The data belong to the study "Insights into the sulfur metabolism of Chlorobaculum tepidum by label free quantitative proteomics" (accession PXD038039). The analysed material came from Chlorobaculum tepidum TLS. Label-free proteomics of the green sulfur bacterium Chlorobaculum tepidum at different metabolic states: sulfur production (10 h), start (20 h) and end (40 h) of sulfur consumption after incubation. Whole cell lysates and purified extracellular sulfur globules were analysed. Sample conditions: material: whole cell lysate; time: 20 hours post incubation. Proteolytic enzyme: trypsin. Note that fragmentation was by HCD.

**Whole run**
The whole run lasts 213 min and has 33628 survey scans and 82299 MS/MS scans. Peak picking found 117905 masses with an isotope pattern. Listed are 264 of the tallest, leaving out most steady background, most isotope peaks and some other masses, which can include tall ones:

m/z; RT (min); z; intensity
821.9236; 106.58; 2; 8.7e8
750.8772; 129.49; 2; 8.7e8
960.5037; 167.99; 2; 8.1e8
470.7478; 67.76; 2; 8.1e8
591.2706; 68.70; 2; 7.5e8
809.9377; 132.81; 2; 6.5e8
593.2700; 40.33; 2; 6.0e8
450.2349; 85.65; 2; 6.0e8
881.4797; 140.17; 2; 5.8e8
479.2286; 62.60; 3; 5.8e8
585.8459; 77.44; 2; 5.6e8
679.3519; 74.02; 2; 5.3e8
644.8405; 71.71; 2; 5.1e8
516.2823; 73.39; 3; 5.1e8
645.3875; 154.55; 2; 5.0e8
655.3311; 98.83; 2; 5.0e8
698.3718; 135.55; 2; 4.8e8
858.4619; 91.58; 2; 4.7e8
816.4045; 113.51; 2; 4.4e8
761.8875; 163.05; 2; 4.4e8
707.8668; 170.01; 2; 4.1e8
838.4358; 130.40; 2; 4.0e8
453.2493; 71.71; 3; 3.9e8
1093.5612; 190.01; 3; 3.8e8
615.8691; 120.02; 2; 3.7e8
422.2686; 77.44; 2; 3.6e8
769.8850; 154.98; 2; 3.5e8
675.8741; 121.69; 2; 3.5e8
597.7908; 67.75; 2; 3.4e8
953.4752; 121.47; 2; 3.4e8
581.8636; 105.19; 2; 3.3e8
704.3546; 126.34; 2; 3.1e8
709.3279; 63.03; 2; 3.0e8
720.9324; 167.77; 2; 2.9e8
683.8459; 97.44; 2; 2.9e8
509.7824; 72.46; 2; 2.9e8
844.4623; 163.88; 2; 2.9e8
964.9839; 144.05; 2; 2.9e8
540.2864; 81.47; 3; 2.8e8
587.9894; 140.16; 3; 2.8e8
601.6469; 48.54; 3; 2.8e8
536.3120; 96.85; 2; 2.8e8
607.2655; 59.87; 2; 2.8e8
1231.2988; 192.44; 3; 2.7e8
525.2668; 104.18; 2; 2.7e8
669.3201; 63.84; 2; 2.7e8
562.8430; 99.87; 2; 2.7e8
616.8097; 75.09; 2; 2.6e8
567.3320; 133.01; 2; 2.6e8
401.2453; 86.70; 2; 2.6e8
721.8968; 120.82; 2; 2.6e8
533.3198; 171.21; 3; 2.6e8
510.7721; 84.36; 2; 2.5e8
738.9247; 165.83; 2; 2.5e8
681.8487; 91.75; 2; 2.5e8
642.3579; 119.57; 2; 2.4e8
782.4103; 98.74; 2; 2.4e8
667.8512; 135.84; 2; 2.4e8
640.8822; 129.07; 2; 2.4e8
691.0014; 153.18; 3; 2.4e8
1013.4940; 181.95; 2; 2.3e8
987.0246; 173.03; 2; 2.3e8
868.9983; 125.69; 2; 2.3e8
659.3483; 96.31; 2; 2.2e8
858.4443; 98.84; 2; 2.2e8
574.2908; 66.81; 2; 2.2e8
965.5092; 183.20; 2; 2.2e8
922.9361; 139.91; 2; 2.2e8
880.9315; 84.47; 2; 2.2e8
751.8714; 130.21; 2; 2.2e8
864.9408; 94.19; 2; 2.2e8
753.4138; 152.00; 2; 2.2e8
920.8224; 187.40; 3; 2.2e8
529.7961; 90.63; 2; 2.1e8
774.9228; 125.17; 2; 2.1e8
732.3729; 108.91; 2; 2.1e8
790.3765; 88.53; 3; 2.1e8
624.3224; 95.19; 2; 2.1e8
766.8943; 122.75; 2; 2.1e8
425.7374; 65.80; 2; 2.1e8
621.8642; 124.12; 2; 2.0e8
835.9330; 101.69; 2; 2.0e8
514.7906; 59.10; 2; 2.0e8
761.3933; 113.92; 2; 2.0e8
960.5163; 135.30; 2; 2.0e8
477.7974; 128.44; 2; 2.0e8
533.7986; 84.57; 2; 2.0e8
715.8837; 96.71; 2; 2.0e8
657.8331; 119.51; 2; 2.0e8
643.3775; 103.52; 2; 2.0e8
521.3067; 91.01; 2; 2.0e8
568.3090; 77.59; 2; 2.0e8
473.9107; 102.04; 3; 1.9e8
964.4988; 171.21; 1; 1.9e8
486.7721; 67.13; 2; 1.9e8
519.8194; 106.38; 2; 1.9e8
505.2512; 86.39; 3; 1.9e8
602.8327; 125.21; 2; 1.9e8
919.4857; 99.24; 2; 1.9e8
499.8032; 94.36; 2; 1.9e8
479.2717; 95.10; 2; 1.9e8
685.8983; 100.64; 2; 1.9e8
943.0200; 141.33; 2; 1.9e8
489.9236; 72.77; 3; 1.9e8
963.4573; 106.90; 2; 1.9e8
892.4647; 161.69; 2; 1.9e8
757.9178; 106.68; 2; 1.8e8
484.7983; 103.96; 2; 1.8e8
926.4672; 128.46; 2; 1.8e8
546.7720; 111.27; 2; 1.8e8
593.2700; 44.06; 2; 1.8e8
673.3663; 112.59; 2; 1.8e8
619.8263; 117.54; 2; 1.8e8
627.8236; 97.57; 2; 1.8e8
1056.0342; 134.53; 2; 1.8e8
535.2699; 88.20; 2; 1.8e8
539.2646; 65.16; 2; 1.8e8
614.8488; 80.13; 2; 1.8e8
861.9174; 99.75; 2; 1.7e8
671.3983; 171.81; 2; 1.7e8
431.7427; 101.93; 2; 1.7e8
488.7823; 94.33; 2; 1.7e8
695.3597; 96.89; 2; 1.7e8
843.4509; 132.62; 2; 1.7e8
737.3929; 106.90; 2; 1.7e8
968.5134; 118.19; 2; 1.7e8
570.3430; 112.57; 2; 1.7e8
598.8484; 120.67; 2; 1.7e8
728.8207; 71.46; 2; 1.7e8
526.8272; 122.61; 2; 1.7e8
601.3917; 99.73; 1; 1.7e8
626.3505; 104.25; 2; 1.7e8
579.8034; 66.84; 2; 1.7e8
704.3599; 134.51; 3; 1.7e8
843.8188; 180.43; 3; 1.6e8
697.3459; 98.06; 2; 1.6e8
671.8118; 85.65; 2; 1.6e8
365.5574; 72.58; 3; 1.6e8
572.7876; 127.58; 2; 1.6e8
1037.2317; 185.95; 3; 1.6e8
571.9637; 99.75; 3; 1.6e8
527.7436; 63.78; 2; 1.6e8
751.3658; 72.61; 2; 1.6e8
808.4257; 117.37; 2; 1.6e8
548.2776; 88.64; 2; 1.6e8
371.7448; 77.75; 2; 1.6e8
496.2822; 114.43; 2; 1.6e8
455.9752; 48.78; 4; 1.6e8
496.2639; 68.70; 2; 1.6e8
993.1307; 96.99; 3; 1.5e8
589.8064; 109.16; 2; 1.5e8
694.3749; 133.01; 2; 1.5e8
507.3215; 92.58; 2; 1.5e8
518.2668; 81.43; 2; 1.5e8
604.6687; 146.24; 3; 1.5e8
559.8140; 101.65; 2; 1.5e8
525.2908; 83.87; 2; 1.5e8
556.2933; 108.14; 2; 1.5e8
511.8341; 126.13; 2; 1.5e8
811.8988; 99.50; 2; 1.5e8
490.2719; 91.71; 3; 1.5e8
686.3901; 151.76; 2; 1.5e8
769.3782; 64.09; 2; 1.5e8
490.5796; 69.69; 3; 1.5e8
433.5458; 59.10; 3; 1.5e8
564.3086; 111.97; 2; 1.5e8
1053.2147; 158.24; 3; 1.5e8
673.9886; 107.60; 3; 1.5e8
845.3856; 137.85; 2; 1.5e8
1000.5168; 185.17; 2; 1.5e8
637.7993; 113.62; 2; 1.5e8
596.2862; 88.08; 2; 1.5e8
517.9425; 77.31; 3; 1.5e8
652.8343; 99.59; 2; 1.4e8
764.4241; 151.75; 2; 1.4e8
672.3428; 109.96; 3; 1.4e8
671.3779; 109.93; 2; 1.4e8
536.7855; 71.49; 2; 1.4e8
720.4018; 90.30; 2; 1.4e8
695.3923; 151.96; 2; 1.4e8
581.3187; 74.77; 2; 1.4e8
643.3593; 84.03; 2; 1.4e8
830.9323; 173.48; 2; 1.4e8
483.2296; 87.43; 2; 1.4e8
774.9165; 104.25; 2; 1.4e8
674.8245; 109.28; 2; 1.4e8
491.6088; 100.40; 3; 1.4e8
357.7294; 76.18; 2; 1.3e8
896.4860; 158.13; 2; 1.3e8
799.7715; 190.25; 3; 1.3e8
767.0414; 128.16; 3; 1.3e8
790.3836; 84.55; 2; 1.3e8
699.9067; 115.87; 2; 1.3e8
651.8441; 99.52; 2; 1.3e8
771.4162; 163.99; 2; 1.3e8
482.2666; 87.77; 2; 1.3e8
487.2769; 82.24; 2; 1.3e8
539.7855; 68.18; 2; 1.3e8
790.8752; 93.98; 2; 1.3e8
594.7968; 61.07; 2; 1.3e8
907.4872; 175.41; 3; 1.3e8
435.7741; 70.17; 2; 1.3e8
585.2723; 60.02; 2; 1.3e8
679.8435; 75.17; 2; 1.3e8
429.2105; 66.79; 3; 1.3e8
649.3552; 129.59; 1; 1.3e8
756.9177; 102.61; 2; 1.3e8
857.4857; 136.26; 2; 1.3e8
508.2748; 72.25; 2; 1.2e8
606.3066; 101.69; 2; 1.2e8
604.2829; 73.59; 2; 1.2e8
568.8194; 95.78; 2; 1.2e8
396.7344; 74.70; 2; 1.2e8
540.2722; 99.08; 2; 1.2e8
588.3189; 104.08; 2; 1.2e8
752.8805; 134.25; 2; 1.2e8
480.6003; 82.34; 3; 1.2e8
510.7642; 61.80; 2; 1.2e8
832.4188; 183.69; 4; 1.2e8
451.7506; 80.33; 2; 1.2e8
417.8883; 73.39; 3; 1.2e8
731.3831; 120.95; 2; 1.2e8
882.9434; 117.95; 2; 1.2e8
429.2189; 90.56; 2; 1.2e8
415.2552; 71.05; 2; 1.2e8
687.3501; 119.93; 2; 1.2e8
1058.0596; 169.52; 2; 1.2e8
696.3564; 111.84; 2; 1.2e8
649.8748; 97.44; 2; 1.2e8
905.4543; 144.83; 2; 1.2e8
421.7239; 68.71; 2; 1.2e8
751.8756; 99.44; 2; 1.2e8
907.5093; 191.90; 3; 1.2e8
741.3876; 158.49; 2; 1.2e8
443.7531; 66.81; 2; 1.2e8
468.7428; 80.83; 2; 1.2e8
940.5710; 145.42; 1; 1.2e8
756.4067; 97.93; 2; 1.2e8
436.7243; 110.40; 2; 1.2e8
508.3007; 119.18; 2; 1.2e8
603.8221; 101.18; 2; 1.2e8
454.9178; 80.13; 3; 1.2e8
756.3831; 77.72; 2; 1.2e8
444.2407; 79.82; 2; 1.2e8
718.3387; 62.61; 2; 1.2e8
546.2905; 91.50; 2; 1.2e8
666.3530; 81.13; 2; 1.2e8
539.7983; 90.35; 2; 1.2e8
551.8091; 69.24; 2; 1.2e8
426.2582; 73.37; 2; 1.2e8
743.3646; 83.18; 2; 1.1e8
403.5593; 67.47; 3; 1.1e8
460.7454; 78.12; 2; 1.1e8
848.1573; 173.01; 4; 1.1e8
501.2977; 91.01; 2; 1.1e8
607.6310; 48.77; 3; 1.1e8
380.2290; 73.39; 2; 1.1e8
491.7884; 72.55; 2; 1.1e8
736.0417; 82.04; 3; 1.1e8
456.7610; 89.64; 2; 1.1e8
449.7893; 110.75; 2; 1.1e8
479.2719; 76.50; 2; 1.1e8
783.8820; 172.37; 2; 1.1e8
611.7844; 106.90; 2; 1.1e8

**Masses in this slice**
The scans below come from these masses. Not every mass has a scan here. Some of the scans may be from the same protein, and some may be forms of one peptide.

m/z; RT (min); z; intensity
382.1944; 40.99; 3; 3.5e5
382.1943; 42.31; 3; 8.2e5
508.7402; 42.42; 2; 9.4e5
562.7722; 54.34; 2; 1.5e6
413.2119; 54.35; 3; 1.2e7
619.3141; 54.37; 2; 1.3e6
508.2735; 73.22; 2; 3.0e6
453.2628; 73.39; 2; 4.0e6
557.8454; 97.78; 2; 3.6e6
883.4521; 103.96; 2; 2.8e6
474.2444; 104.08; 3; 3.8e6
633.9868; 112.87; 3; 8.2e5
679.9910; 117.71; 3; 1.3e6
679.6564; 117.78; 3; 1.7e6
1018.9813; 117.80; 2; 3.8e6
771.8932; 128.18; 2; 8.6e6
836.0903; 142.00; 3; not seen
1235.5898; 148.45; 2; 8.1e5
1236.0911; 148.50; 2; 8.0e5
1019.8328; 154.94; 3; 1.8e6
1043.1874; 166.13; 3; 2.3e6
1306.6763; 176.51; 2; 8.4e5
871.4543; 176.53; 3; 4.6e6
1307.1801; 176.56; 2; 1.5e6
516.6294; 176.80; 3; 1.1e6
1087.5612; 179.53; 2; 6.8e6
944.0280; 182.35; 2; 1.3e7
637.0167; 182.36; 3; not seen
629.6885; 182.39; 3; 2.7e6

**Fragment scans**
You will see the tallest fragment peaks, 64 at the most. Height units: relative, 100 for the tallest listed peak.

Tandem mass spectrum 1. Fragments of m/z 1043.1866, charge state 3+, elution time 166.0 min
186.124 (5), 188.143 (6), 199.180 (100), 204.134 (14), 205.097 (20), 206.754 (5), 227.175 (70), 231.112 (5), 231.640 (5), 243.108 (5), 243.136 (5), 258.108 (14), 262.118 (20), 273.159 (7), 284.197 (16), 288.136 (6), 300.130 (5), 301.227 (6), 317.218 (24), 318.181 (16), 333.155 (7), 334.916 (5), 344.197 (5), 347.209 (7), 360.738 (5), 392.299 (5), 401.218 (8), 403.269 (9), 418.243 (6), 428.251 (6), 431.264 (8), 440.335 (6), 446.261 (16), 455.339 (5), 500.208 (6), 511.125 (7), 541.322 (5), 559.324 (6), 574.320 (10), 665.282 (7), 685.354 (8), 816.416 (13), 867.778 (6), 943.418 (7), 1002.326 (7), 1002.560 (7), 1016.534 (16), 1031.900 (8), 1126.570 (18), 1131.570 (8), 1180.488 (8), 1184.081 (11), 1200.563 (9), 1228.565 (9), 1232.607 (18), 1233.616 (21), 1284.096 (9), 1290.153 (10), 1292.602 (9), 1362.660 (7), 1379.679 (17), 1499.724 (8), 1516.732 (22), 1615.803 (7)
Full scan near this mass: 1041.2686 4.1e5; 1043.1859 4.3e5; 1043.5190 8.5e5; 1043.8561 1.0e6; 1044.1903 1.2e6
Sequences that fit:
1. LLIGFGAGSSYFNANVHFTDSLNQQELGK (99%)
Source protein: DUF4410 domain-containing protein (CT1283, Q8KCX4)
Fragment annotation: 186.124 -> y2-H2O | 199.180 -> a2 | 204.134 -> y2 | 205.097 -> int GF | 227.175 -> b2 | 243.108 -> int NQ | 258.108 -> int QE | 262.118 -> int FN | 284.197 -> int LIG | 300.130 -> int NAN | 317.218 -> y3 | 318.181 -> int IGF | 333.155 -> int FNA | 428.251 -> y4-H2O | 431.264 -> int LIGF | 446.261 -> y4 | 500.208 -> int NQQE | 574.320 -> y5 | 685.354 -> y6-NH3 | 816.416 -> y7 | 1016.534 -> y9 | 1131.570 -> y10 | 1228.565 -> y22++ | 1232.607 -> y11 | 1233.616 -> y11 isotope | 1284.096 -> y24-NH3++ | 1292.602 -> y24++ | 1362.660 -> y12-NH3 | 1379.679 -> y12 | 1499.724 -> y13-NH3 | 1516.732 -> y13 | 1615.803 -> y14

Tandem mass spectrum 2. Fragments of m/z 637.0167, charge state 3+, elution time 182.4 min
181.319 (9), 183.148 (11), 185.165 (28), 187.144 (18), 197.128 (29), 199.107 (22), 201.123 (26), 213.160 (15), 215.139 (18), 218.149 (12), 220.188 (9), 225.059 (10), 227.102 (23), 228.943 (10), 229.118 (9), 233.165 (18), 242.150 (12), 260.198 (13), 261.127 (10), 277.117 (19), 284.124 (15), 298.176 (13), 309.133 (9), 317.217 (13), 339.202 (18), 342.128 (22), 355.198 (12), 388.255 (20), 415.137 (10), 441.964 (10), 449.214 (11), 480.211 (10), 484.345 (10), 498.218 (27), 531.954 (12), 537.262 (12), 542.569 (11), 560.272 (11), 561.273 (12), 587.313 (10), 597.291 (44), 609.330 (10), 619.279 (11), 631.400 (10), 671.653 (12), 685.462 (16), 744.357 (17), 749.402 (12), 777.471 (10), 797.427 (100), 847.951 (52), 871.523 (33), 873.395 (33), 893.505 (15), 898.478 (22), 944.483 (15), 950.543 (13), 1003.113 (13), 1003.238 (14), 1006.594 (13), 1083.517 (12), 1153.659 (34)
Sequences that fit:
1. ITTPEDVFIGEAILAGLK with a sodium ion in place of a proton (+21.982 Da); the site is not settled (90%)
Source protein: 2-C-methyl-D-erythritol 4-phosphate cytidylyltransferase (ispD, Q8KCU3)
Fragment annotation: 187.144 -> a2 | 197.128 -> b2-H2O | 215.139 -> b2 | 242.150 -> int LAG | 260.198 -> y2 | 298.176 -> b3-H2O | 317.217 -> y3 | 342.128 -> int PED | 388.255 -> y4 | 531.954 -> y15+++ | 685.462 -> y7 | 797.427 -> y15++ | 847.951 -> y16++ | 893.505 -> y9 | 898.478 -> y17++ | 1006.594 -> y10 | 1153.659 -> y11

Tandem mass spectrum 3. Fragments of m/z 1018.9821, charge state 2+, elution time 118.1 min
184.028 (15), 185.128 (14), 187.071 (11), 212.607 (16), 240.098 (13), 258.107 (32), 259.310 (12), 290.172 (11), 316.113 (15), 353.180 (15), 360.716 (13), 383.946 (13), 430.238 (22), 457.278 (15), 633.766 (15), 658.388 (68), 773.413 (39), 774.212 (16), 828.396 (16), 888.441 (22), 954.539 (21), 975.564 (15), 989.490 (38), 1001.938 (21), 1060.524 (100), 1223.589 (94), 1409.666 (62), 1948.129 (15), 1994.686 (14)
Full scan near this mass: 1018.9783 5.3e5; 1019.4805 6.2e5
Sequences that fit:
1. LAGEEQWYATDDAALVER (90%)
Source protein: 2-C-methyl-D-erythritol 4-phosphate cytidylyltransferase (ispD, Q8KCU3)
Fragment annotation: 185.128 -> b2 | 187.071 -> int GE | 240.098 -> int EQ-H2O | 258.107 -> int EQ | 316.113 -> int GEE | 353.180 -> b4-H2O | 658.388 -> y6 | 773.413 -> y7 | 888.441 -> y8 | 989.490 -> y9 | 1060.524 -> y10 | 1223.589 -> y11 | 1409.666 -> y12

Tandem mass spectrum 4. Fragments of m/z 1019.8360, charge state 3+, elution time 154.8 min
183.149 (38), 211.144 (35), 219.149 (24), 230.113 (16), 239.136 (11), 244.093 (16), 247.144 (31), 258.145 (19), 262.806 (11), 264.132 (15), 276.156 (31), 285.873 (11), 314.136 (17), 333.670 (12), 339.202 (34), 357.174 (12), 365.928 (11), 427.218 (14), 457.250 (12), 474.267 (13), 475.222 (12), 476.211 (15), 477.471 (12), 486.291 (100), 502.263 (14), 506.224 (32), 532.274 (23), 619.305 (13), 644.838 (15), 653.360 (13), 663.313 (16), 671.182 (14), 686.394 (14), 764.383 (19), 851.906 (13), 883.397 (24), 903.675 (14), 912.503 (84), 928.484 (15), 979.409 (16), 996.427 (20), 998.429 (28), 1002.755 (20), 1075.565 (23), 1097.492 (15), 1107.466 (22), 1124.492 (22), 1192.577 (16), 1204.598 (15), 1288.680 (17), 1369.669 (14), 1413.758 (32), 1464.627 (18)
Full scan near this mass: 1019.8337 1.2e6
Sequences that fit:
1. VFVDKQSWALGGIAASTQTVDGYMNEAAK (90%)
Source protein: DUF4410 domain-containing protein (CT1283, Q8KCX4)
Fragment annotation: 219.149 -> a2 | 247.144 -> b2 | 532.274 -> y5 | 644.838 -> b12++ | 663.313 -> y6 | 883.397 -> y8 | 998.429 -> y9 | 1097.492 -> y10 | 1288.680 -> b12

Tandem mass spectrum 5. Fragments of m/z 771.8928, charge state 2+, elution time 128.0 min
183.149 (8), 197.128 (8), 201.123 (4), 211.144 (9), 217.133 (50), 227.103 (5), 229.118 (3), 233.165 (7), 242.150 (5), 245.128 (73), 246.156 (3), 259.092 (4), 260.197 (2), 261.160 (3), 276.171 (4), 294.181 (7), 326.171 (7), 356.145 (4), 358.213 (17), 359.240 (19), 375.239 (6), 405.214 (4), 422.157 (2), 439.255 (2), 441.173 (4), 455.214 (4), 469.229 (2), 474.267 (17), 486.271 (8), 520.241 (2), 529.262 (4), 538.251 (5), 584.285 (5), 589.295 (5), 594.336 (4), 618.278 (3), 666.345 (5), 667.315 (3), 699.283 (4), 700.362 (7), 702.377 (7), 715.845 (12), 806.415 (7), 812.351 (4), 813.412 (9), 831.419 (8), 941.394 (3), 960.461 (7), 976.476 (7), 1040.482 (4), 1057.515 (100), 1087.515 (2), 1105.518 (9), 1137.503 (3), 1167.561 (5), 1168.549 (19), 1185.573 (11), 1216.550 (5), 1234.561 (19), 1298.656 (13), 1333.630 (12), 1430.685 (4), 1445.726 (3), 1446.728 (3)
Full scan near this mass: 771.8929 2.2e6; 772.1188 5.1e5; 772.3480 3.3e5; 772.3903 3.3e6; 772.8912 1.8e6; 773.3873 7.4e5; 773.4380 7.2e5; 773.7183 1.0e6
Sequences that fit:
1. PFIQPEEIDDIAR (99%)
Source protein: 2-C-methyl-D-erythritol 4-phosphate cytidylyltransferase (ispD, Q8KCU3)
Fragment annotation: 201.123 -> int ID-CO | 217.133 -> a2 | 227.103 -> int PE | 229.118 -> int ID | 233.165 -> int FI-CO | 242.150 -> int IQ | 245.128 -> b2 | 246.156 -> y2 | 259.092 -> int EE | 261.160 -> int FI | 356.145 -> int PEE | 358.213 -> b3 | 359.240 -> y3 | 469.229 -> int PEEI | 474.267 -> y4 | 486.271 -> b4 | 529.262 -> y9++ | 584.285 -> y10-H2O++ | 589.295 -> y5 | 699.283 -> int PEEIDD | 702.377 -> y6 | 813.412 -> y7-H2O | 831.419 -> y7 | 960.461 -> y8 | 1040.482 -> y9-NH3 | 1057.515 -> y9 | 1167.561 -> y10-H2O | 1168.549 -> y10-NH3 | 1185.573 -> y10 | 1298.656 -> y11 | 1445.726 -> y12 | 1446.728 -> y12 isotope

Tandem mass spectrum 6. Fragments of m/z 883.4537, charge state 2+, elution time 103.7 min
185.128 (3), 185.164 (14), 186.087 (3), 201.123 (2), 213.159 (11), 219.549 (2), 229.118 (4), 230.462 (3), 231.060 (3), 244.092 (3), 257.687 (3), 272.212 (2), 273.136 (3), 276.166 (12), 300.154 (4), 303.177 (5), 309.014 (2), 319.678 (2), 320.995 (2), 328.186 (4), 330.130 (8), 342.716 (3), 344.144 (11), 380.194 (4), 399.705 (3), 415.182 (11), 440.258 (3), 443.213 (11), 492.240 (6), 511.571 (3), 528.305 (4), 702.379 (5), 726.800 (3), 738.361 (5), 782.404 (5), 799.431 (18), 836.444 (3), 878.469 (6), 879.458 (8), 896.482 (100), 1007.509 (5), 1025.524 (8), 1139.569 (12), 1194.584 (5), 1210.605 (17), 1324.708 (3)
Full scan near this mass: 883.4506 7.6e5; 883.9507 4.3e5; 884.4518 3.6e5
Sequences that fit:
1. LVDDLANEPPPISETR (99%)
Source protein: pre-crRNA processing endonuclease (CT1134, Q8KDC0)
Fragment annotation: 185.128 -> int LA | 185.164 -> a2 | 186.087 -> int AN | 201.123 -> int IS | 213.159 -> b2 | 229.118 -> int DL | 231.060 -> int DD | 244.092 -> int NE | 276.166 -> y2 | 300.154 -> int DLA | 328.186 -> b3 | 330.130 -> int VDD | 344.144 -> int DDL | 415.182 -> int DDLA | 443.213 -> b4 | 492.240 -> y4 | 702.379 -> y6 | 782.404 -> y7-NH3 | 799.431 -> y7 | 878.469 -> y8-H2O | 879.458 -> y8-NH3 | 896.482 -> y8 | 1007.509 -> y9-H2O | 1025.524 -> y9 | 1139.569 -> y10 | 1210.605 -> y11

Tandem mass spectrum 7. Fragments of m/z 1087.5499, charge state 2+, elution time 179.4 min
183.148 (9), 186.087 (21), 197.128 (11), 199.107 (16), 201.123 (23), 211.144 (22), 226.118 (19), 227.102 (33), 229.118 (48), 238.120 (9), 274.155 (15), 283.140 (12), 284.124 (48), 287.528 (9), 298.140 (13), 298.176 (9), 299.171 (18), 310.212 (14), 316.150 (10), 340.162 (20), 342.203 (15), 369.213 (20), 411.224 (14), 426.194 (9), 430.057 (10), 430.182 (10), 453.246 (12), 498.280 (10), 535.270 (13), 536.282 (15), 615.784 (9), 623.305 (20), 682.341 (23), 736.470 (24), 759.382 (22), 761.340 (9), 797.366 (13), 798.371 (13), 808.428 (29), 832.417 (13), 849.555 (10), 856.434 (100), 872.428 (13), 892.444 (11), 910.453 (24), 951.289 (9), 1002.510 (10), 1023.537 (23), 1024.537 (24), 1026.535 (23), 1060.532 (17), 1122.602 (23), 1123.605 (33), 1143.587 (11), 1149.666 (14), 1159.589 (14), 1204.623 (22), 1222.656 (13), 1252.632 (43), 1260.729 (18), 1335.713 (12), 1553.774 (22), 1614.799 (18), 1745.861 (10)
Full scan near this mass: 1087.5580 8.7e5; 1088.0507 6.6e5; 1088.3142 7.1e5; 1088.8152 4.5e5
Sequences that fit:
1. IDLSMYDNVVILDFTDATK at M+1 (90%)
Source protein: DUF4410 domain-containing protein (CT1283, Q8KCX4)
Fragment annotation: 201.123 -> a2 | 229.118 -> b2 | 298.140 -> int DLS-H2O | 316.150 -> int DLS | 342.203 -> b3 | 411.224 -> b4-H2O | 535.270 -> y5 | 682.341 -> y6 | 797.366 -> y7 | 798.371 -> y7 isotope | 892.444 -> y8-H2O | 910.453 -> y8 | 1023.537 -> y9 | 1024.537 -> y9 isotope | 1122.602 -> y10 | 1123.605 -> y10 isotope | 1335.713 -> y12

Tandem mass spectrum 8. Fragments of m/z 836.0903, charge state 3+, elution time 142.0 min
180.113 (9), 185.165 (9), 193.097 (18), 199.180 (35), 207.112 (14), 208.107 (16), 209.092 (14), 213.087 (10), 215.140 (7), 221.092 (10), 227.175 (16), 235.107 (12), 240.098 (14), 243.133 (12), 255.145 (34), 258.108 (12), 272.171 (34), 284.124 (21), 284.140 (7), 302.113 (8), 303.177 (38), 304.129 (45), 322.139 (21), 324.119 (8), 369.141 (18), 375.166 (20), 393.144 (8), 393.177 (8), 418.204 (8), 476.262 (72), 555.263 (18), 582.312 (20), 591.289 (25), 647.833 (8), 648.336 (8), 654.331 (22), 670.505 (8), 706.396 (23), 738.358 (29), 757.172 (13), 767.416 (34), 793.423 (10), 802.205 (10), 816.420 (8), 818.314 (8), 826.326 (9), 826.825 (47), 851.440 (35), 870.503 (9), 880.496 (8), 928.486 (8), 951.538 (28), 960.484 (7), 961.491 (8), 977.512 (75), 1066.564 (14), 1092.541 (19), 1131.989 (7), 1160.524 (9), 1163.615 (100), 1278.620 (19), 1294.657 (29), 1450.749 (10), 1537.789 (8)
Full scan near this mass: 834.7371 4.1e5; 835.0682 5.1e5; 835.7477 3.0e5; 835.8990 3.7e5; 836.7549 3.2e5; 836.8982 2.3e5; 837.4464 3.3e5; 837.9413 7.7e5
Sequences that fit:
1. LIEQEIENSGVMPDAILVHDGAR (99%)
Source protein: 2-C-methyl-D-erythritol 4-phosphate cytidylyltransferase (ispD, Q8KCU3)
Fragment annotation: 199.180 -> a2 | 227.175 -> b2 | 284.124 -> int PDA | 303.177 -> y3 | 375.166 -> int SGVM | 418.204 -> y4 | 555.263 -> y5 | 582.312 -> y11++ | 647.833 -> y12++ | 648.336 -> y12++ isotope | 654.331 -> y6 | 767.416 -> y7 | 880.496 -> y8 | 951.538 -> y9 | 1066.564 -> y10 | 1163.615 -> y11 | 1294.657 -> y12 | 1450.749 -> y14 | 1537.789 -> y15

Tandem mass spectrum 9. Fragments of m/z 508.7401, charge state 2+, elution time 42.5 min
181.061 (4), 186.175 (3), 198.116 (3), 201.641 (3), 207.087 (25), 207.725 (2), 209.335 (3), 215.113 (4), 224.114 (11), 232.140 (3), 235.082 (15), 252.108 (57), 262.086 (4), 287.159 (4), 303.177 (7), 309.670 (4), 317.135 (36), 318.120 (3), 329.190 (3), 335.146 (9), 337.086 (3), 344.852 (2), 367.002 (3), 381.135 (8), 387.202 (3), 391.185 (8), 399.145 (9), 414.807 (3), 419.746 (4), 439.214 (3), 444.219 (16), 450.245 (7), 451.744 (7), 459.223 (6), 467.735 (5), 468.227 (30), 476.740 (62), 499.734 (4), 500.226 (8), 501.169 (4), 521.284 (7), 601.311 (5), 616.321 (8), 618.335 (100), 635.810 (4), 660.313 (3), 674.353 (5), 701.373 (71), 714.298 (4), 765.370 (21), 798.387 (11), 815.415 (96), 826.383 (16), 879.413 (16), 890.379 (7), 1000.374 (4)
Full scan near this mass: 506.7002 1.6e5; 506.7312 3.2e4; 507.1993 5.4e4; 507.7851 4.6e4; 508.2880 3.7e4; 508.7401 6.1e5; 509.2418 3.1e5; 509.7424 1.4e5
Sequences that fit:
1. HNM[+15.9949]PAFAGR (99%)
Source protein: DUF4410 domain-containing protein (CT1283, Q8KCX4)
Fragment annotation: 215.113 -> y2-NH3 | 224.114 -> a2 | 232.140 -> y2 | 235.082 -> b2-NH3 | 252.108 -> b2 | 303.177 -> y3 | 309.670 -> y6++ | 335.146 -> b3-CH4SO | 381.135 -> b3-H2O | 387.202 -> int PAFA | 399.145 -> b3 | 450.245 -> y4 | 476.740 -> prec-CH4SO++ | 499.734 -> prec-H2O++ | 500.226 -> prec-NH3++ | 521.284 -> y5 | 601.311 -> y6-NH3 | 618.335 -> y6 | 701.373 -> y7-CH4SO | 714.298 -> b6 | 765.370 -> y7 | 815.415 -> y8-CH4SO | 879.413 -> y8

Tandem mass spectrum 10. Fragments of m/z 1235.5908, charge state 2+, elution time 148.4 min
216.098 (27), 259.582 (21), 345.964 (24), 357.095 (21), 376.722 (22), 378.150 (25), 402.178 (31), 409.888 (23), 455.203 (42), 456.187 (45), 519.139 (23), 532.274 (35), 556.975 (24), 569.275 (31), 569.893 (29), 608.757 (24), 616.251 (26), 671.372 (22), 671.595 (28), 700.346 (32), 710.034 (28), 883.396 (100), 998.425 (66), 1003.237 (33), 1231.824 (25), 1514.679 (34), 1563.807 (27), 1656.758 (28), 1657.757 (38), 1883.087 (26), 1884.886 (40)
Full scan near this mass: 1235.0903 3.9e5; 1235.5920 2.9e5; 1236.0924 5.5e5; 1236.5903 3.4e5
Sequences that fit:
1. QSWALGGIAASTQTVDGYMNEAAK at M+1 (90%)
Source protein: DUF4410 domain-containing protein (CT1283, Q8KCX4)
Fragment annotation: 216.098 -> b2 | 402.178 -> b3 | 455.203 -> b4-H2O | 456.187 -> b4-NH3 | 532.274 -> y5 | 569.275 -> b5-NH3 | 700.346 -> b7 | 883.396 -> y8 | 998.425 -> y9 | 1514.679 -> y14 | 1656.758 -> y16 | 1657.757 -> y16 isotope

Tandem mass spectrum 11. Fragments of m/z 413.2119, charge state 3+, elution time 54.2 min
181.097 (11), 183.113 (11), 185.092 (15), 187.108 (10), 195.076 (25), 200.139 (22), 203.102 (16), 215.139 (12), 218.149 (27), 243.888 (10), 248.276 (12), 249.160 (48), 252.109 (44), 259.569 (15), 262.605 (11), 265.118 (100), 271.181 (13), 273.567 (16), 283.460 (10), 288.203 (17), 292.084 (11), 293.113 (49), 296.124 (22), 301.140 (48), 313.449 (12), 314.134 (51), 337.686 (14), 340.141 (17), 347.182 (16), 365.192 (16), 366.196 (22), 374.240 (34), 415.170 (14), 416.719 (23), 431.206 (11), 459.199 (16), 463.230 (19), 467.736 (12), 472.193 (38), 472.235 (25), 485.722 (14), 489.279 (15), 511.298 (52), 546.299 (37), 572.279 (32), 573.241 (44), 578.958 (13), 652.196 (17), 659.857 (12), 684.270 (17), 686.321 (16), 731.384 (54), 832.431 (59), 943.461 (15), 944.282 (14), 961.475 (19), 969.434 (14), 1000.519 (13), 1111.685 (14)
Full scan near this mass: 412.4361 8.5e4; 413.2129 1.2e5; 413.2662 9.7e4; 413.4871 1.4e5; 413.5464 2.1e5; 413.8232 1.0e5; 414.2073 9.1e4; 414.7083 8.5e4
Sequences that fit:
1. IYETGYHNIK (99%)
Source protein: 2-C-methyl-D-erythritol 4-phosphate cytidylyltransferase (ispD, Q8KCU3)
Fragment annotation: 249.160 -> a2 | 337.686 -> y5++ | 365.192 -> int HNI | 366.196 -> y6++ | 374.240 -> y3 | 415.170 -> int YHN | 416.719 -> y7++ | 459.199 -> int TGYH | 472.193 -> int GYHN | 472.235 -> y8-H2O++ | 511.298 -> y4 | 731.384 -> y6 | 832.431 -> y7 | 943.461 -> y8-H2O | 961.475 -> y8

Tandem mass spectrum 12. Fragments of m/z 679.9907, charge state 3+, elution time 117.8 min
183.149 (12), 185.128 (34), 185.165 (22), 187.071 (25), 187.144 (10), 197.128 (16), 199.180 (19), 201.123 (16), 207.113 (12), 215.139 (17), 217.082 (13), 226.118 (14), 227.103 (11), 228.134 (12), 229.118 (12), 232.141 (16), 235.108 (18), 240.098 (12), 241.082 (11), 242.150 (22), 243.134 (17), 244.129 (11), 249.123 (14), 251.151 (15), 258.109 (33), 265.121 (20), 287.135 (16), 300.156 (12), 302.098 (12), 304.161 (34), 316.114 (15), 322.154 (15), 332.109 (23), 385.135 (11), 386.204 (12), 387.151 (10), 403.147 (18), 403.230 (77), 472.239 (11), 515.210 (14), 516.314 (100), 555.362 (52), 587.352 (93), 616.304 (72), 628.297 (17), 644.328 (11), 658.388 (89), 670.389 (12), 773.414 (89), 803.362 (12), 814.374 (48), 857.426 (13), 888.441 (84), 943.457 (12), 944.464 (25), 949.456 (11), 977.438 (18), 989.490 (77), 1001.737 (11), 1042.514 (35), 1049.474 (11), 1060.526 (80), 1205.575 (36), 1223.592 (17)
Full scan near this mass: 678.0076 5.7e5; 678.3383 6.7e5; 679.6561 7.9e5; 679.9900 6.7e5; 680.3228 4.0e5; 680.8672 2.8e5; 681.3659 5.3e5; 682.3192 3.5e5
Sequences that fit:
1. LAGEEQWYATDDAALVER at M+1 (99%)
Source protein: 2-C-methyl-D-erythritol 4-phosphate cytidylyltransferase (ispD, Q8KCU3)
Fragment annotation: 185.128 -> b2 | 187.071 -> int GE | 201.123 -> int VE-CO | 207.113 -> int YA-CO | 217.082 -> int TD | 229.118 -> int VE | 235.108 -> int YA | 240.098 -> int EQ-H2O | 242.150 -> b3 | 258.109 -> int EQ | 287.135 -> y2-NH3 | 302.098 -> int DDA | 304.161 -> y2 | 316.114 -> int GEE | 332.109 -> int TDD | 386.204 -> y3-NH3 | 387.151 -> int EEQ | 403.147 -> int ATDD | 403.230 -> y3 | 516.314 -> y4 | 587.352 -> y5 | 628.297 -> b6 | 658.388 -> y6 | 773.414 -> y7 | 814.374 -> b7 | 888.441 -> y8 | 977.438 -> b8 | 989.490 -> y9 | 1042.514 -> y10-H2O | 1060.526 -> y10 | 1205.575 -> y11-H2O | 1223.592 -> y11

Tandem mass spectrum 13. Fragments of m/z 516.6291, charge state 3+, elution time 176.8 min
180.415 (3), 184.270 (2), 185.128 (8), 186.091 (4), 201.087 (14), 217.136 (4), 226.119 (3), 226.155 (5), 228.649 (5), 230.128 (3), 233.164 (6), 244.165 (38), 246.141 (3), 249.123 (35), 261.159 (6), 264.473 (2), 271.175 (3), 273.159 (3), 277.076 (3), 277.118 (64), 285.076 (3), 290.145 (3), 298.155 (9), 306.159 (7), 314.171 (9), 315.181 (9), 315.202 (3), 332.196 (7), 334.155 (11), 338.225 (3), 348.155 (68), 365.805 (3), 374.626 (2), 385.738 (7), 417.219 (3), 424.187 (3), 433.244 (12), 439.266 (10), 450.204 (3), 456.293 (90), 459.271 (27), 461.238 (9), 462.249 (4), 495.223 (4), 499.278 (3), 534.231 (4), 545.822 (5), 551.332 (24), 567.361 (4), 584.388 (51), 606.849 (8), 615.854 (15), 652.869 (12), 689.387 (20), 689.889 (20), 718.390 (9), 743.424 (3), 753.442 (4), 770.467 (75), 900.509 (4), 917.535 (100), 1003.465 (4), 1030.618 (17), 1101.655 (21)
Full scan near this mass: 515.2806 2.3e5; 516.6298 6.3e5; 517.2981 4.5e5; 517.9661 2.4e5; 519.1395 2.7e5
Sequences that fit:
1. GIFEAIFWKPAIR (99%)
Source protein: pre-crRNA processing endonuclease (CT1134, Q8KDC0)
Fragment annotation: 185.128 -> int AI | 201.087 -> int EA | 226.155 -> int KP | 228.649 -> y4++ | 233.164 -> int IF-CO | 249.123 -> int FE-CO | 261.159 -> int IF | 271.175 -> y2-NH3 | 277.118 -> int FE | 306.159 -> int FW-CO | 314.171 -> int EAI | 315.181 -> int WK | 332.196 -> int AIF | 334.155 -> int FW | 348.155 -> int FEA | 385.738 -> y6++ | 439.266 -> y4-NH3 | 456.293 -> y4 | 459.271 -> y7++ | 461.238 -> int IFEA | 462.249 -> int FWK | 551.332 -> y9++ | 567.361 -> y5-NH3 | 584.388 -> y5 | 606.849 -> y10-H2O++ | 615.854 -> y10++ | 689.387 -> y11++ | 689.889 -> y11++ isotope | 753.442 -> y6-NH3 | 770.467 -> y6 | 900.509 -> y7-NH3 | 917.535 -> y7 | 1030.618 -> y8 | 1101.655 -> y9

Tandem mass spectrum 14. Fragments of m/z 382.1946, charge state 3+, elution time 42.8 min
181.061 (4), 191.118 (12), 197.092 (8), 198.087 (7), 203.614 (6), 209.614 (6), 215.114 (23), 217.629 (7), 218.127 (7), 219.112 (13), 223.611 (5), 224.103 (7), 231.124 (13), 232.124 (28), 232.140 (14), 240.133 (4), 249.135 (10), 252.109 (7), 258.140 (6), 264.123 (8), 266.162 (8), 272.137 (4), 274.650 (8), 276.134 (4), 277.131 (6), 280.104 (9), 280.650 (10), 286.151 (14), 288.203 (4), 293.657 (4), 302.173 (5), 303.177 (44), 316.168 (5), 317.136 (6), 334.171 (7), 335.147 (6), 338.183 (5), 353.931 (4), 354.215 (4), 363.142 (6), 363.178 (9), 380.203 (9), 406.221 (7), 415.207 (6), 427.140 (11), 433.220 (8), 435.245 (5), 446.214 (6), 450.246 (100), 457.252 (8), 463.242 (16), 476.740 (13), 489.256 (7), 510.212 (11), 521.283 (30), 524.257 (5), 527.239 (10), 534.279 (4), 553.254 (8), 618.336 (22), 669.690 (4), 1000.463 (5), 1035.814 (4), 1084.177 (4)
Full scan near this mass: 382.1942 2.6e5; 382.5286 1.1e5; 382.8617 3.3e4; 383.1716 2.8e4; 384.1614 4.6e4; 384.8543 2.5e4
Relative to scan 9, this peptide measures about 128.10 Da heavier. Shared peaks include scan 9's y2, y3, y4, y5 and y6. Moved by the same mass: that scan's b2 to 380.203 (b3 here), b3 to 527.239 (b4 here).
Sequences that fit:
1. KHNM[+15.9949]PAFAGR (99%)
Source protein: DUF4410 domain-containing protein (CT1283, Q8KCX4)
Fragment annotation: 191.118 -> int AF-CO | 215.114 -> y2-NH3 | 219.112 -> int AF | 232.140 -> y2 | 249.135 -> b2-NH3 | 252.109 -> int HN | 264.123 -> b4++ | 266.162 -> b2 | 276.134 -> int FAG | 286.151 -> y3-NH3 | 303.177 -> y3 | 316.168 -> int PAF | 363.178 -> b3-NH3 | 380.203 -> b3 | 433.220 -> y4-NH3 | 450.246 -> y4 | 463.242 -> b4-CH4SO | 510.212 -> b4-NH3 | 521.283 -> y5 | 527.239 -> b4 | 618.336 -> y6

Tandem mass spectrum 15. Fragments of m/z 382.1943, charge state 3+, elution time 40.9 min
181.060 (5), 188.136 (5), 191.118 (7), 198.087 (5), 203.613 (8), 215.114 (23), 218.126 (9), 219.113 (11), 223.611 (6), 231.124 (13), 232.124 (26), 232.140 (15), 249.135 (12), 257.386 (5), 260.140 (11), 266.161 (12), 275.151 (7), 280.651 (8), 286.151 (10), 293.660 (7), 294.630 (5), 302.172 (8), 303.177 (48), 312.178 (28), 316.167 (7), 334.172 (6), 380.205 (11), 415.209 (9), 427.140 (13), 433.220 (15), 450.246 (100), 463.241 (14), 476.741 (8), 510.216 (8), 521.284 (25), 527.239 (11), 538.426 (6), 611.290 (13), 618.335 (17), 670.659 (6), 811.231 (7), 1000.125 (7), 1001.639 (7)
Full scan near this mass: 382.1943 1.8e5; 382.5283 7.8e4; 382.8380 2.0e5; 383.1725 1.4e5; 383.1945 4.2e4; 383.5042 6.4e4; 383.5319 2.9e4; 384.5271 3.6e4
The same precursor as scan 14, but 2 min earlier. The peaks in common include scan 14's b2, b3, b4, y2, y3, y4, y5 and y6.
Sequences that fit:
1. KHNM[+15.9949]PAFAGR (99%)
Source protein: DUF4410 domain-containing protein (CT1283, Q8KCX4)
Fragment annotation: 191.118 -> int AF-CO | 215.114 -> y2-NH3 | 219.113 -> int AF | 232.140 -> y2 | 249.135 -> b2-NH3 | 266.161 -> b2 | 286.151 -> y3-NH3 | 303.177 -> y3 | 316.167 -> int PAF | 380.205 -> b3 | 433.220 -> y4-NH3 | 450.246 -> y4 | 463.241 -> b4-CH4SO | 510.216 -> b4-NH3 | 521.284 -> y5 | 527.239 -> b4 | 618.335 -> y6

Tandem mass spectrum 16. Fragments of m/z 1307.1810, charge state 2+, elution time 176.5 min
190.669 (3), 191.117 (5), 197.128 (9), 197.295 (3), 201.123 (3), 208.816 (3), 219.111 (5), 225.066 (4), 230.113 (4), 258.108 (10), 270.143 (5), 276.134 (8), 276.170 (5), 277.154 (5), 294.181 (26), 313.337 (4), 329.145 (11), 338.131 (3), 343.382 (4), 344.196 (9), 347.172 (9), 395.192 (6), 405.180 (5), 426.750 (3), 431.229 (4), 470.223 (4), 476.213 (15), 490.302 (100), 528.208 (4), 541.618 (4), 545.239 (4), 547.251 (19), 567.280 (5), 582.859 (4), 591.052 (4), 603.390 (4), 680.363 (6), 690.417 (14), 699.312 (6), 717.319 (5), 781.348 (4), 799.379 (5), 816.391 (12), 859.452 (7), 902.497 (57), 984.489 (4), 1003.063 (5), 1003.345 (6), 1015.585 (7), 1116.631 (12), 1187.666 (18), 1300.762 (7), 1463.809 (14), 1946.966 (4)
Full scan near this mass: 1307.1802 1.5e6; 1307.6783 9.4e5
Sequences that fit:
1. AFQEASTVESVYIATLPDSIPVFK at M+1 (99%)
Source protein: 2-C-methyl-D-erythritol 4-phosphate cytidylyltransferase (ispD, Q8KCU3)
Fragment annotation: 191.117 -> a2 | 197.128 -> int PV | 201.123 -> int TV | 219.111 -> b2 | 230.113 -> int QE-CO | 258.108 -> int QE | 276.134 -> int FQ | 276.170 -> y2-H2O | 277.154 -> y2-NH3 | 294.181 -> y2 | 329.145 -> int QEA | 344.196 -> int PVF | 347.172 -> b3 | 405.180 -> int FQE | 476.213 -> b4 | 490.302 -> y4 | 547.251 -> b5 | 603.390 -> y5 | 690.417 -> y6 | 717.319 -> b7-H2O | 816.391 -> b8-H2O | 902.497 -> y8 | 1015.585 -> y9 | 1116.631 -> y10 | 1187.666 -> y11 | 1300.762 -> y12 | 1463.809 -> y13

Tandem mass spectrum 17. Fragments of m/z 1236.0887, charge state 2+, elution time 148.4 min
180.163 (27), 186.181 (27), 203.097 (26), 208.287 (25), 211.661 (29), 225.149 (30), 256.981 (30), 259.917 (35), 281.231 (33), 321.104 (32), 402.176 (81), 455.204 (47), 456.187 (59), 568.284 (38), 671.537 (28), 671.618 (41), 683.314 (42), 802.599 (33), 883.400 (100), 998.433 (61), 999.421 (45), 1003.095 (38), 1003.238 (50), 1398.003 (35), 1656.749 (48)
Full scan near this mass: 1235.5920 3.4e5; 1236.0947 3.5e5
Sequences that fit:
1. QSWALGGIAASTQTVDGYMNEAAK at M+2 (60%)
Source protein: DUF4410 domain-containing protein (CT1283, Q8KCX4), if the peptide is right
Fragment annotation: 402.176 -> b3 | 455.204 -> b4-H2O | 456.187 -> b4-NH3 | 568.284 -> b5-H2O | 683.314 -> b7-NH3 | 883.400 -> y8 | 998.433 -> y9 | 1656.749 -> y16

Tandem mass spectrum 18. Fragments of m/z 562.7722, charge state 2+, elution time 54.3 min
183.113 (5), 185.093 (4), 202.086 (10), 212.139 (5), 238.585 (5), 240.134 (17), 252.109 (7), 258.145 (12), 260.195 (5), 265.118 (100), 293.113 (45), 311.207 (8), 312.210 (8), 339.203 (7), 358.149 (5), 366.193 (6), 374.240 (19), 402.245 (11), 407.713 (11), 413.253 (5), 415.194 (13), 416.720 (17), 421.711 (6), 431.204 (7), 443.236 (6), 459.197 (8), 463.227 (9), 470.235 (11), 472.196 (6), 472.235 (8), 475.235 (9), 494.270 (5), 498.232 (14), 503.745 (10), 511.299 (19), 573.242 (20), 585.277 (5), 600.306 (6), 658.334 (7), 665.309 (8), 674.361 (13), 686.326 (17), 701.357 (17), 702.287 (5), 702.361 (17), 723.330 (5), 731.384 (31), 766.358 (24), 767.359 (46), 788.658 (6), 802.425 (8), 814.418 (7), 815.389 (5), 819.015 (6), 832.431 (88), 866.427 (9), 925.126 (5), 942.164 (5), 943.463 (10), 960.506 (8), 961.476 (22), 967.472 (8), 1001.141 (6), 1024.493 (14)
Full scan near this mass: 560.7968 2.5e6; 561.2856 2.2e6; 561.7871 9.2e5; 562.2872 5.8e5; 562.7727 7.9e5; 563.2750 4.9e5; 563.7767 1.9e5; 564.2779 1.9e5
Compared with scan 11, this peptide measures about 113.08 Da lighter. The two peak together, so the shorter may have broken off the longer in the ion source. Recurring here: that scan's y3, y4, y6, y6++, y7, y7++ and y8.
Sequences that fit:
1. YETGYHNIK (99%)
Source protein: 2-C-methyl-D-erythritol 4-phosphate cytidylyltransferase (ispD, Q8KCU3)
Fragment annotation: 252.109 -> int HN | 260.195 -> y2 | 265.118 -> a2 | 293.113 -> b2 | 358.149 -> int GYH | 366.193 -> y6++ | 374.240 -> y3 | 407.713 -> y7-H2O++ | 416.720 -> y7++ | 459.197 -> int TGYH | 472.196 -> int GYHN | 472.235 -> y8-H2O++ | 494.270 -> y4-NH3 | 511.299 -> y4 | 674.361 -> y5 | 731.384 -> y6 | 814.418 -> y7-H2O | 832.431 -> y7 | 943.463 -> y8-H2O | 961.476 -> y8

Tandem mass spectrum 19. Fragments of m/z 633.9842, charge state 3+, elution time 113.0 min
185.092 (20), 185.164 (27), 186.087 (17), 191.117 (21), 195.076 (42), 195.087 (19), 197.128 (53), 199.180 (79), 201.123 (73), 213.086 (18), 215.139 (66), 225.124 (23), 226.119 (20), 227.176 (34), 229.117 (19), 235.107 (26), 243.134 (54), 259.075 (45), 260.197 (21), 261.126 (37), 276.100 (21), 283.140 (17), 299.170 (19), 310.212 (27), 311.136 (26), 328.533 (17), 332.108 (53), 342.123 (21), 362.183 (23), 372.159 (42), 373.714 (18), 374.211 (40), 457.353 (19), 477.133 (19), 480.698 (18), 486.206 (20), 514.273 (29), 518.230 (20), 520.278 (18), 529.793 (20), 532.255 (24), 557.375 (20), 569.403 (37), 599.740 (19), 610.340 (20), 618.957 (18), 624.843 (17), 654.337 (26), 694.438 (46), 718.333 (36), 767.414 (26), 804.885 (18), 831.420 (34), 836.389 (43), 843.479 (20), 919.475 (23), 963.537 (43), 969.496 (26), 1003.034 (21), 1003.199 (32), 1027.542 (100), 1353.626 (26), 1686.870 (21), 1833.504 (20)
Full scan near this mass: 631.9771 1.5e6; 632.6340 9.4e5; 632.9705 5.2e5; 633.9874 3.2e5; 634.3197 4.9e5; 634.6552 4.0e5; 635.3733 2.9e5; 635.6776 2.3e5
Sequences that fit:
1. QM[+15.9949]LEIGGQPVIWHTM[+15.9949]K (90%)
Source protein: 2-C-methyl-D-erythritol 4-phosphate cytidylyltransferase (ispD, Q8KCU3)
Fragment annotation: 259.075 -> b2-NH3 | 276.100 -> b2 | 372.159 -> b3-NH3 | 514.273 -> y8++ | 518.230 -> b4 | 532.255 -> y4 | 654.337 -> y5-CH4SO | 718.333 -> y5 | 831.420 -> y6 | 963.537 -> y8-CH4SO | 1027.542 -> y8

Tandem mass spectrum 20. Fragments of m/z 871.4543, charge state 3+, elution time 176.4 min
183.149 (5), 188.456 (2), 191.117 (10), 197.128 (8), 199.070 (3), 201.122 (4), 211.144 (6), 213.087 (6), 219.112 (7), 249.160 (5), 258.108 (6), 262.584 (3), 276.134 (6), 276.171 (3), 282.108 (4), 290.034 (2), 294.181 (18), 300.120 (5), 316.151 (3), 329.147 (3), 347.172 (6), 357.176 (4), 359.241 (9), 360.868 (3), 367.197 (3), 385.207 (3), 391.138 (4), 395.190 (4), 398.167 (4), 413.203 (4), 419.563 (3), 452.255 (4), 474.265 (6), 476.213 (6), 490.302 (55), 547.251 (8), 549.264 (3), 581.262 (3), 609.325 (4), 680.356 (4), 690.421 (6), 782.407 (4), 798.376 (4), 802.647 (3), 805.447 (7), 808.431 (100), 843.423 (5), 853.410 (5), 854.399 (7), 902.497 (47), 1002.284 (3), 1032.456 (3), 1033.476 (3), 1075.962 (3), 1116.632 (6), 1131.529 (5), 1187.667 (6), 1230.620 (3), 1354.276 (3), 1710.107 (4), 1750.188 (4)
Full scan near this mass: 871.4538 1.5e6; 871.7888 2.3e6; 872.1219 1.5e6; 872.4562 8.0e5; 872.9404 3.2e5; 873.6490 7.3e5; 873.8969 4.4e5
Sequences that fit:
1. AFQEASTVESVYIATLPDSIPVFK (99%)
Source protein: 2-C-methyl-D-erythritol 4-phosphate cytidylyltransferase (ispD, Q8KCU3)
Fragment annotation: 183.149 -> int LP-CO | 191.117 -> a2 | 197.128 -> y3++ | 201.122 -> int TV | 211.144 -> int LP | 213.087 -> int PD | 219.112 -> b2 | 258.108 -> int QE | 276.134 -> int FQ | 276.171 -> y2-H2O | 282.108 -> int PDS-H2O | 294.181 -> y2 | 300.120 -> int PDS | 316.151 -> int VES | 329.147 -> int QEA | 347.172 -> b3 | 413.203 -> int LPDS | 476.213 -> b4 | 490.302 -> y4 | 547.251 -> b5 | 609.325 -> int PDSIPV | 690.421 -> y6 | 805.447 -> y7 | 902.497 -> y8 | 1032.456 -> b10-H2O | 1116.632 -> y10 | 1131.529 -> b11-H2O | 1187.667 -> y11

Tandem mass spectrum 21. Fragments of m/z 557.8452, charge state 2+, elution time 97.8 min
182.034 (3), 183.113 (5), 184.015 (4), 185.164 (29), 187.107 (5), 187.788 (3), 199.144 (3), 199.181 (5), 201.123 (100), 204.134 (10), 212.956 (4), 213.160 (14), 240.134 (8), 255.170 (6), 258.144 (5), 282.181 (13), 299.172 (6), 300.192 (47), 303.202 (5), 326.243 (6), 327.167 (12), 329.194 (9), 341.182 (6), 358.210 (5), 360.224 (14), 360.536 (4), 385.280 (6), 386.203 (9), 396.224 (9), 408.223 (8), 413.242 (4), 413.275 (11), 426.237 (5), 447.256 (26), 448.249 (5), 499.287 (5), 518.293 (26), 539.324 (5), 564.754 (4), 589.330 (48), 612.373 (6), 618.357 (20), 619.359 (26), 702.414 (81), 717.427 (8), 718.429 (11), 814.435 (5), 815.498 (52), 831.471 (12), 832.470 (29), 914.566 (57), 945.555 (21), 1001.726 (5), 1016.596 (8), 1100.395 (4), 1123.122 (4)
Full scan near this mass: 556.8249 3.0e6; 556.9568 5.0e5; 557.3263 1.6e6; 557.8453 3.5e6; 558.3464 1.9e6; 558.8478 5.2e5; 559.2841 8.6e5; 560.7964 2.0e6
Sequences that fit:
1. TVVIIAASGVGK (99%)
Source protein: 2-C-methyl-D-erythritol 4-phosphate cytidylyltransferase (ispD, Q8KCU3)
Fragment annotation: 183.113 -> b2-H2O | 185.164 -> int VI-CO | 187.107 -> y2-NH3 | 199.144 -> int VV | 201.123 -> b2 | 204.134 -> y2 | 213.160 -> int VI | 282.181 -> b3-H2O | 300.192 -> b3 | 303.202 -> y3 | 326.243 -> int VII | 360.224 -> y4 | 385.280 -> a4 | 413.275 -> b4 | 447.256 -> y5 | 518.293 -> y6 | 589.330 -> y7 | 702.414 -> y8 | 815.498 -> y9 | 914.566 -> y10

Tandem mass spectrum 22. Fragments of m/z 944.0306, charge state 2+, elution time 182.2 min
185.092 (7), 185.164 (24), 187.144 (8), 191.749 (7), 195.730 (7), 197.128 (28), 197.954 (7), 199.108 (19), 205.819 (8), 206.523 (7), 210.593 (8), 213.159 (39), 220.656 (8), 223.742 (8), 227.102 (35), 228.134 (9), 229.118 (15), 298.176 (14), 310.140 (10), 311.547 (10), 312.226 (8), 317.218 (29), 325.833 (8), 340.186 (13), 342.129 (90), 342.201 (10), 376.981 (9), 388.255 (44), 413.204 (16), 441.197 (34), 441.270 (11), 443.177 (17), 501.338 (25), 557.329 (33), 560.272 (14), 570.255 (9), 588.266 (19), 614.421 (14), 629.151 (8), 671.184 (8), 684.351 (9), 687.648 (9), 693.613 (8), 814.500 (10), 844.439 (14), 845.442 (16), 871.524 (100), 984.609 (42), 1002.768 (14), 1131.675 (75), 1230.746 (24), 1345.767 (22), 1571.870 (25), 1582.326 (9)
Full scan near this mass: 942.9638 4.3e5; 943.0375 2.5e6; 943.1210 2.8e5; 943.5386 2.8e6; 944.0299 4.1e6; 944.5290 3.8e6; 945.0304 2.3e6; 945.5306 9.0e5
Relative to scan 2, the neutral mass is about 21.98 Da lighter. The peaks in common include that scan's y3 and y4. Shifted by that mass: that scan's y9 to 871.524, y10 to 984.609, y11 to 1131.675.
Sequences that fit:
1. ITTPEDVFIGEAILAGLK (99%)
Source protein: 2-C-methyl-D-erythritol 4-phosphate cytidylyltransferase (ispD, Q8KCU3)
Fragment annotation: 187.144 -> a2 | 197.128 -> b2-H2O | 199.108 -> int TP | 227.102 -> int PE | 298.176 -> b3-H2O | 317.218 -> y3 | 342.129 -> int PED | 388.255 -> y4 | 441.197 -> int PEDV | 443.177 -> int TPED | 501.338 -> y5 | 557.329 -> y11-H2O++ | 588.266 -> int PEDVF | 614.421 -> y6 | 814.500 -> y8 | 871.524 -> y9 | 984.609 -> y10 | 1131.675 -> y11 | 1230.746 -> y12 | 1345.767 -> y13 | 1571.870 -> y15

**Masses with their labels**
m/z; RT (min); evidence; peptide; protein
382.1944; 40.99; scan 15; KHNM[+15.9949]PAFAGR; DUF4410 domain-containing protein (Q8KCX4)
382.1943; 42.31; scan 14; KHNM[+15.9949]PAFAGR; DUF4410 domain-containing protein (Q8KCX4)
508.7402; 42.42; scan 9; HNM[+15.9949]PAFAGR; DUF4410 domain-containing protein (Q8KCX4)
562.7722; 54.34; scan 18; YETGYHNIK; ispD
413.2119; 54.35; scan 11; IYETGYHNIK; ispD
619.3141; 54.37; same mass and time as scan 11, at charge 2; IYETGYHNIK; ispD
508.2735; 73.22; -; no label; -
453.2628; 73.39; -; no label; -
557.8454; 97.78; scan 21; TVVIIAASGVGK; ispD
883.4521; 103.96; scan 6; LVDDLANEPPPISETR; pre-crRNA processing endonuclease (Q8KDC0)
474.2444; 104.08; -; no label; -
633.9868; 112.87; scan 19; QM[+15.9949]LEIGGQPVIWHTM[+15.9949]K; ispD
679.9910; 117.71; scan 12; LAGEEQWYATDDAALVER at M+1; ispD
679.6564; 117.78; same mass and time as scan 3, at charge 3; LAGEEQWYATDDAALVER; ispD
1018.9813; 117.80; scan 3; LAGEEQWYATDDAALVER; ispD
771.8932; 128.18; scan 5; PFIQPEEIDDIAR; ispD
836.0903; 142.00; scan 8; LIEQEIENSGVMPDAILVHDGAR; ispD
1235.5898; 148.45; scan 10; QSWALGGIAASTQTVDGYMNEAAK at M+1; DUF4410 domain-containing protein (Q8KCX4)
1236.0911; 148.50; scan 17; QSWALGGIAASTQTVDGYMNEAAK at M+2 (uncertain); DUF4410 domain-containing protein (Q8KCX4), if the peptide is right
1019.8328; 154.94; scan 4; VFVDKQSWALGGIAASTQTVDGYMNEAAK; DUF4410 domain-containing protein (Q8KCX4)
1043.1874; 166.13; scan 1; LLIGFGAGSSYFNANVHFTDSLNQQELGK; DUF4410 domain-containing protein (Q8KCX4)
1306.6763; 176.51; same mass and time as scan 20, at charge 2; AFQEASTVESVYIATLPDSIPVFK; ispD
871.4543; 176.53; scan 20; AFQEASTVESVYIATLPDSIPVFK; ispD
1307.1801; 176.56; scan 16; AFQEASTVESVYIATLPDSIPVFK at M+1; ispD
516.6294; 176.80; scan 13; GIFEAIFWKPAIR; pre-crRNA processing endonuclease (Q8KDC0)
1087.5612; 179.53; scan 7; IDLSMYDNVVILDFTDATK at M+1; DUF4410 domain-containing protein (Q8KCX4)
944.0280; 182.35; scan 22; ITTPEDVFIGEAILAGLK; ispD
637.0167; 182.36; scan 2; ITTPEDVFIGEAILAGLK with a sodium ion in place of a proton (+21.982 Da) (unlocalised); ispD
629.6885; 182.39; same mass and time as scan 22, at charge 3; ITTPEDVFIGEAILAGLK; ispD

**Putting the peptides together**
- Scans 1, 4, 7, 9, 10, 14 and 15: 6 peptides of DUF4410 domain-containing protein (CT1283, Q8KCX4). These scans cover residues 32-60 and 107-164 of its 189 residues. Scan 17 may belong here too.
- Scans 2, 3, 5, 8, 11, 12, 16, 18, 19, 20, 21 and 22: 9 peptides of 2-C-methyl-D-erythritol 4-phosphate cytidylyltransferase (ispD, Q8KCU3). These scans cover residues 3-14, 25-64, 95-130, 187-204 and 213-240 of its 246 residues.
- Scans 6 and 13: 2 peptides of pre-crRNA processing endonuclease (CT1134, Q8KDC0). These scans cover residues 41-53 and 178-193 of its 237 residues.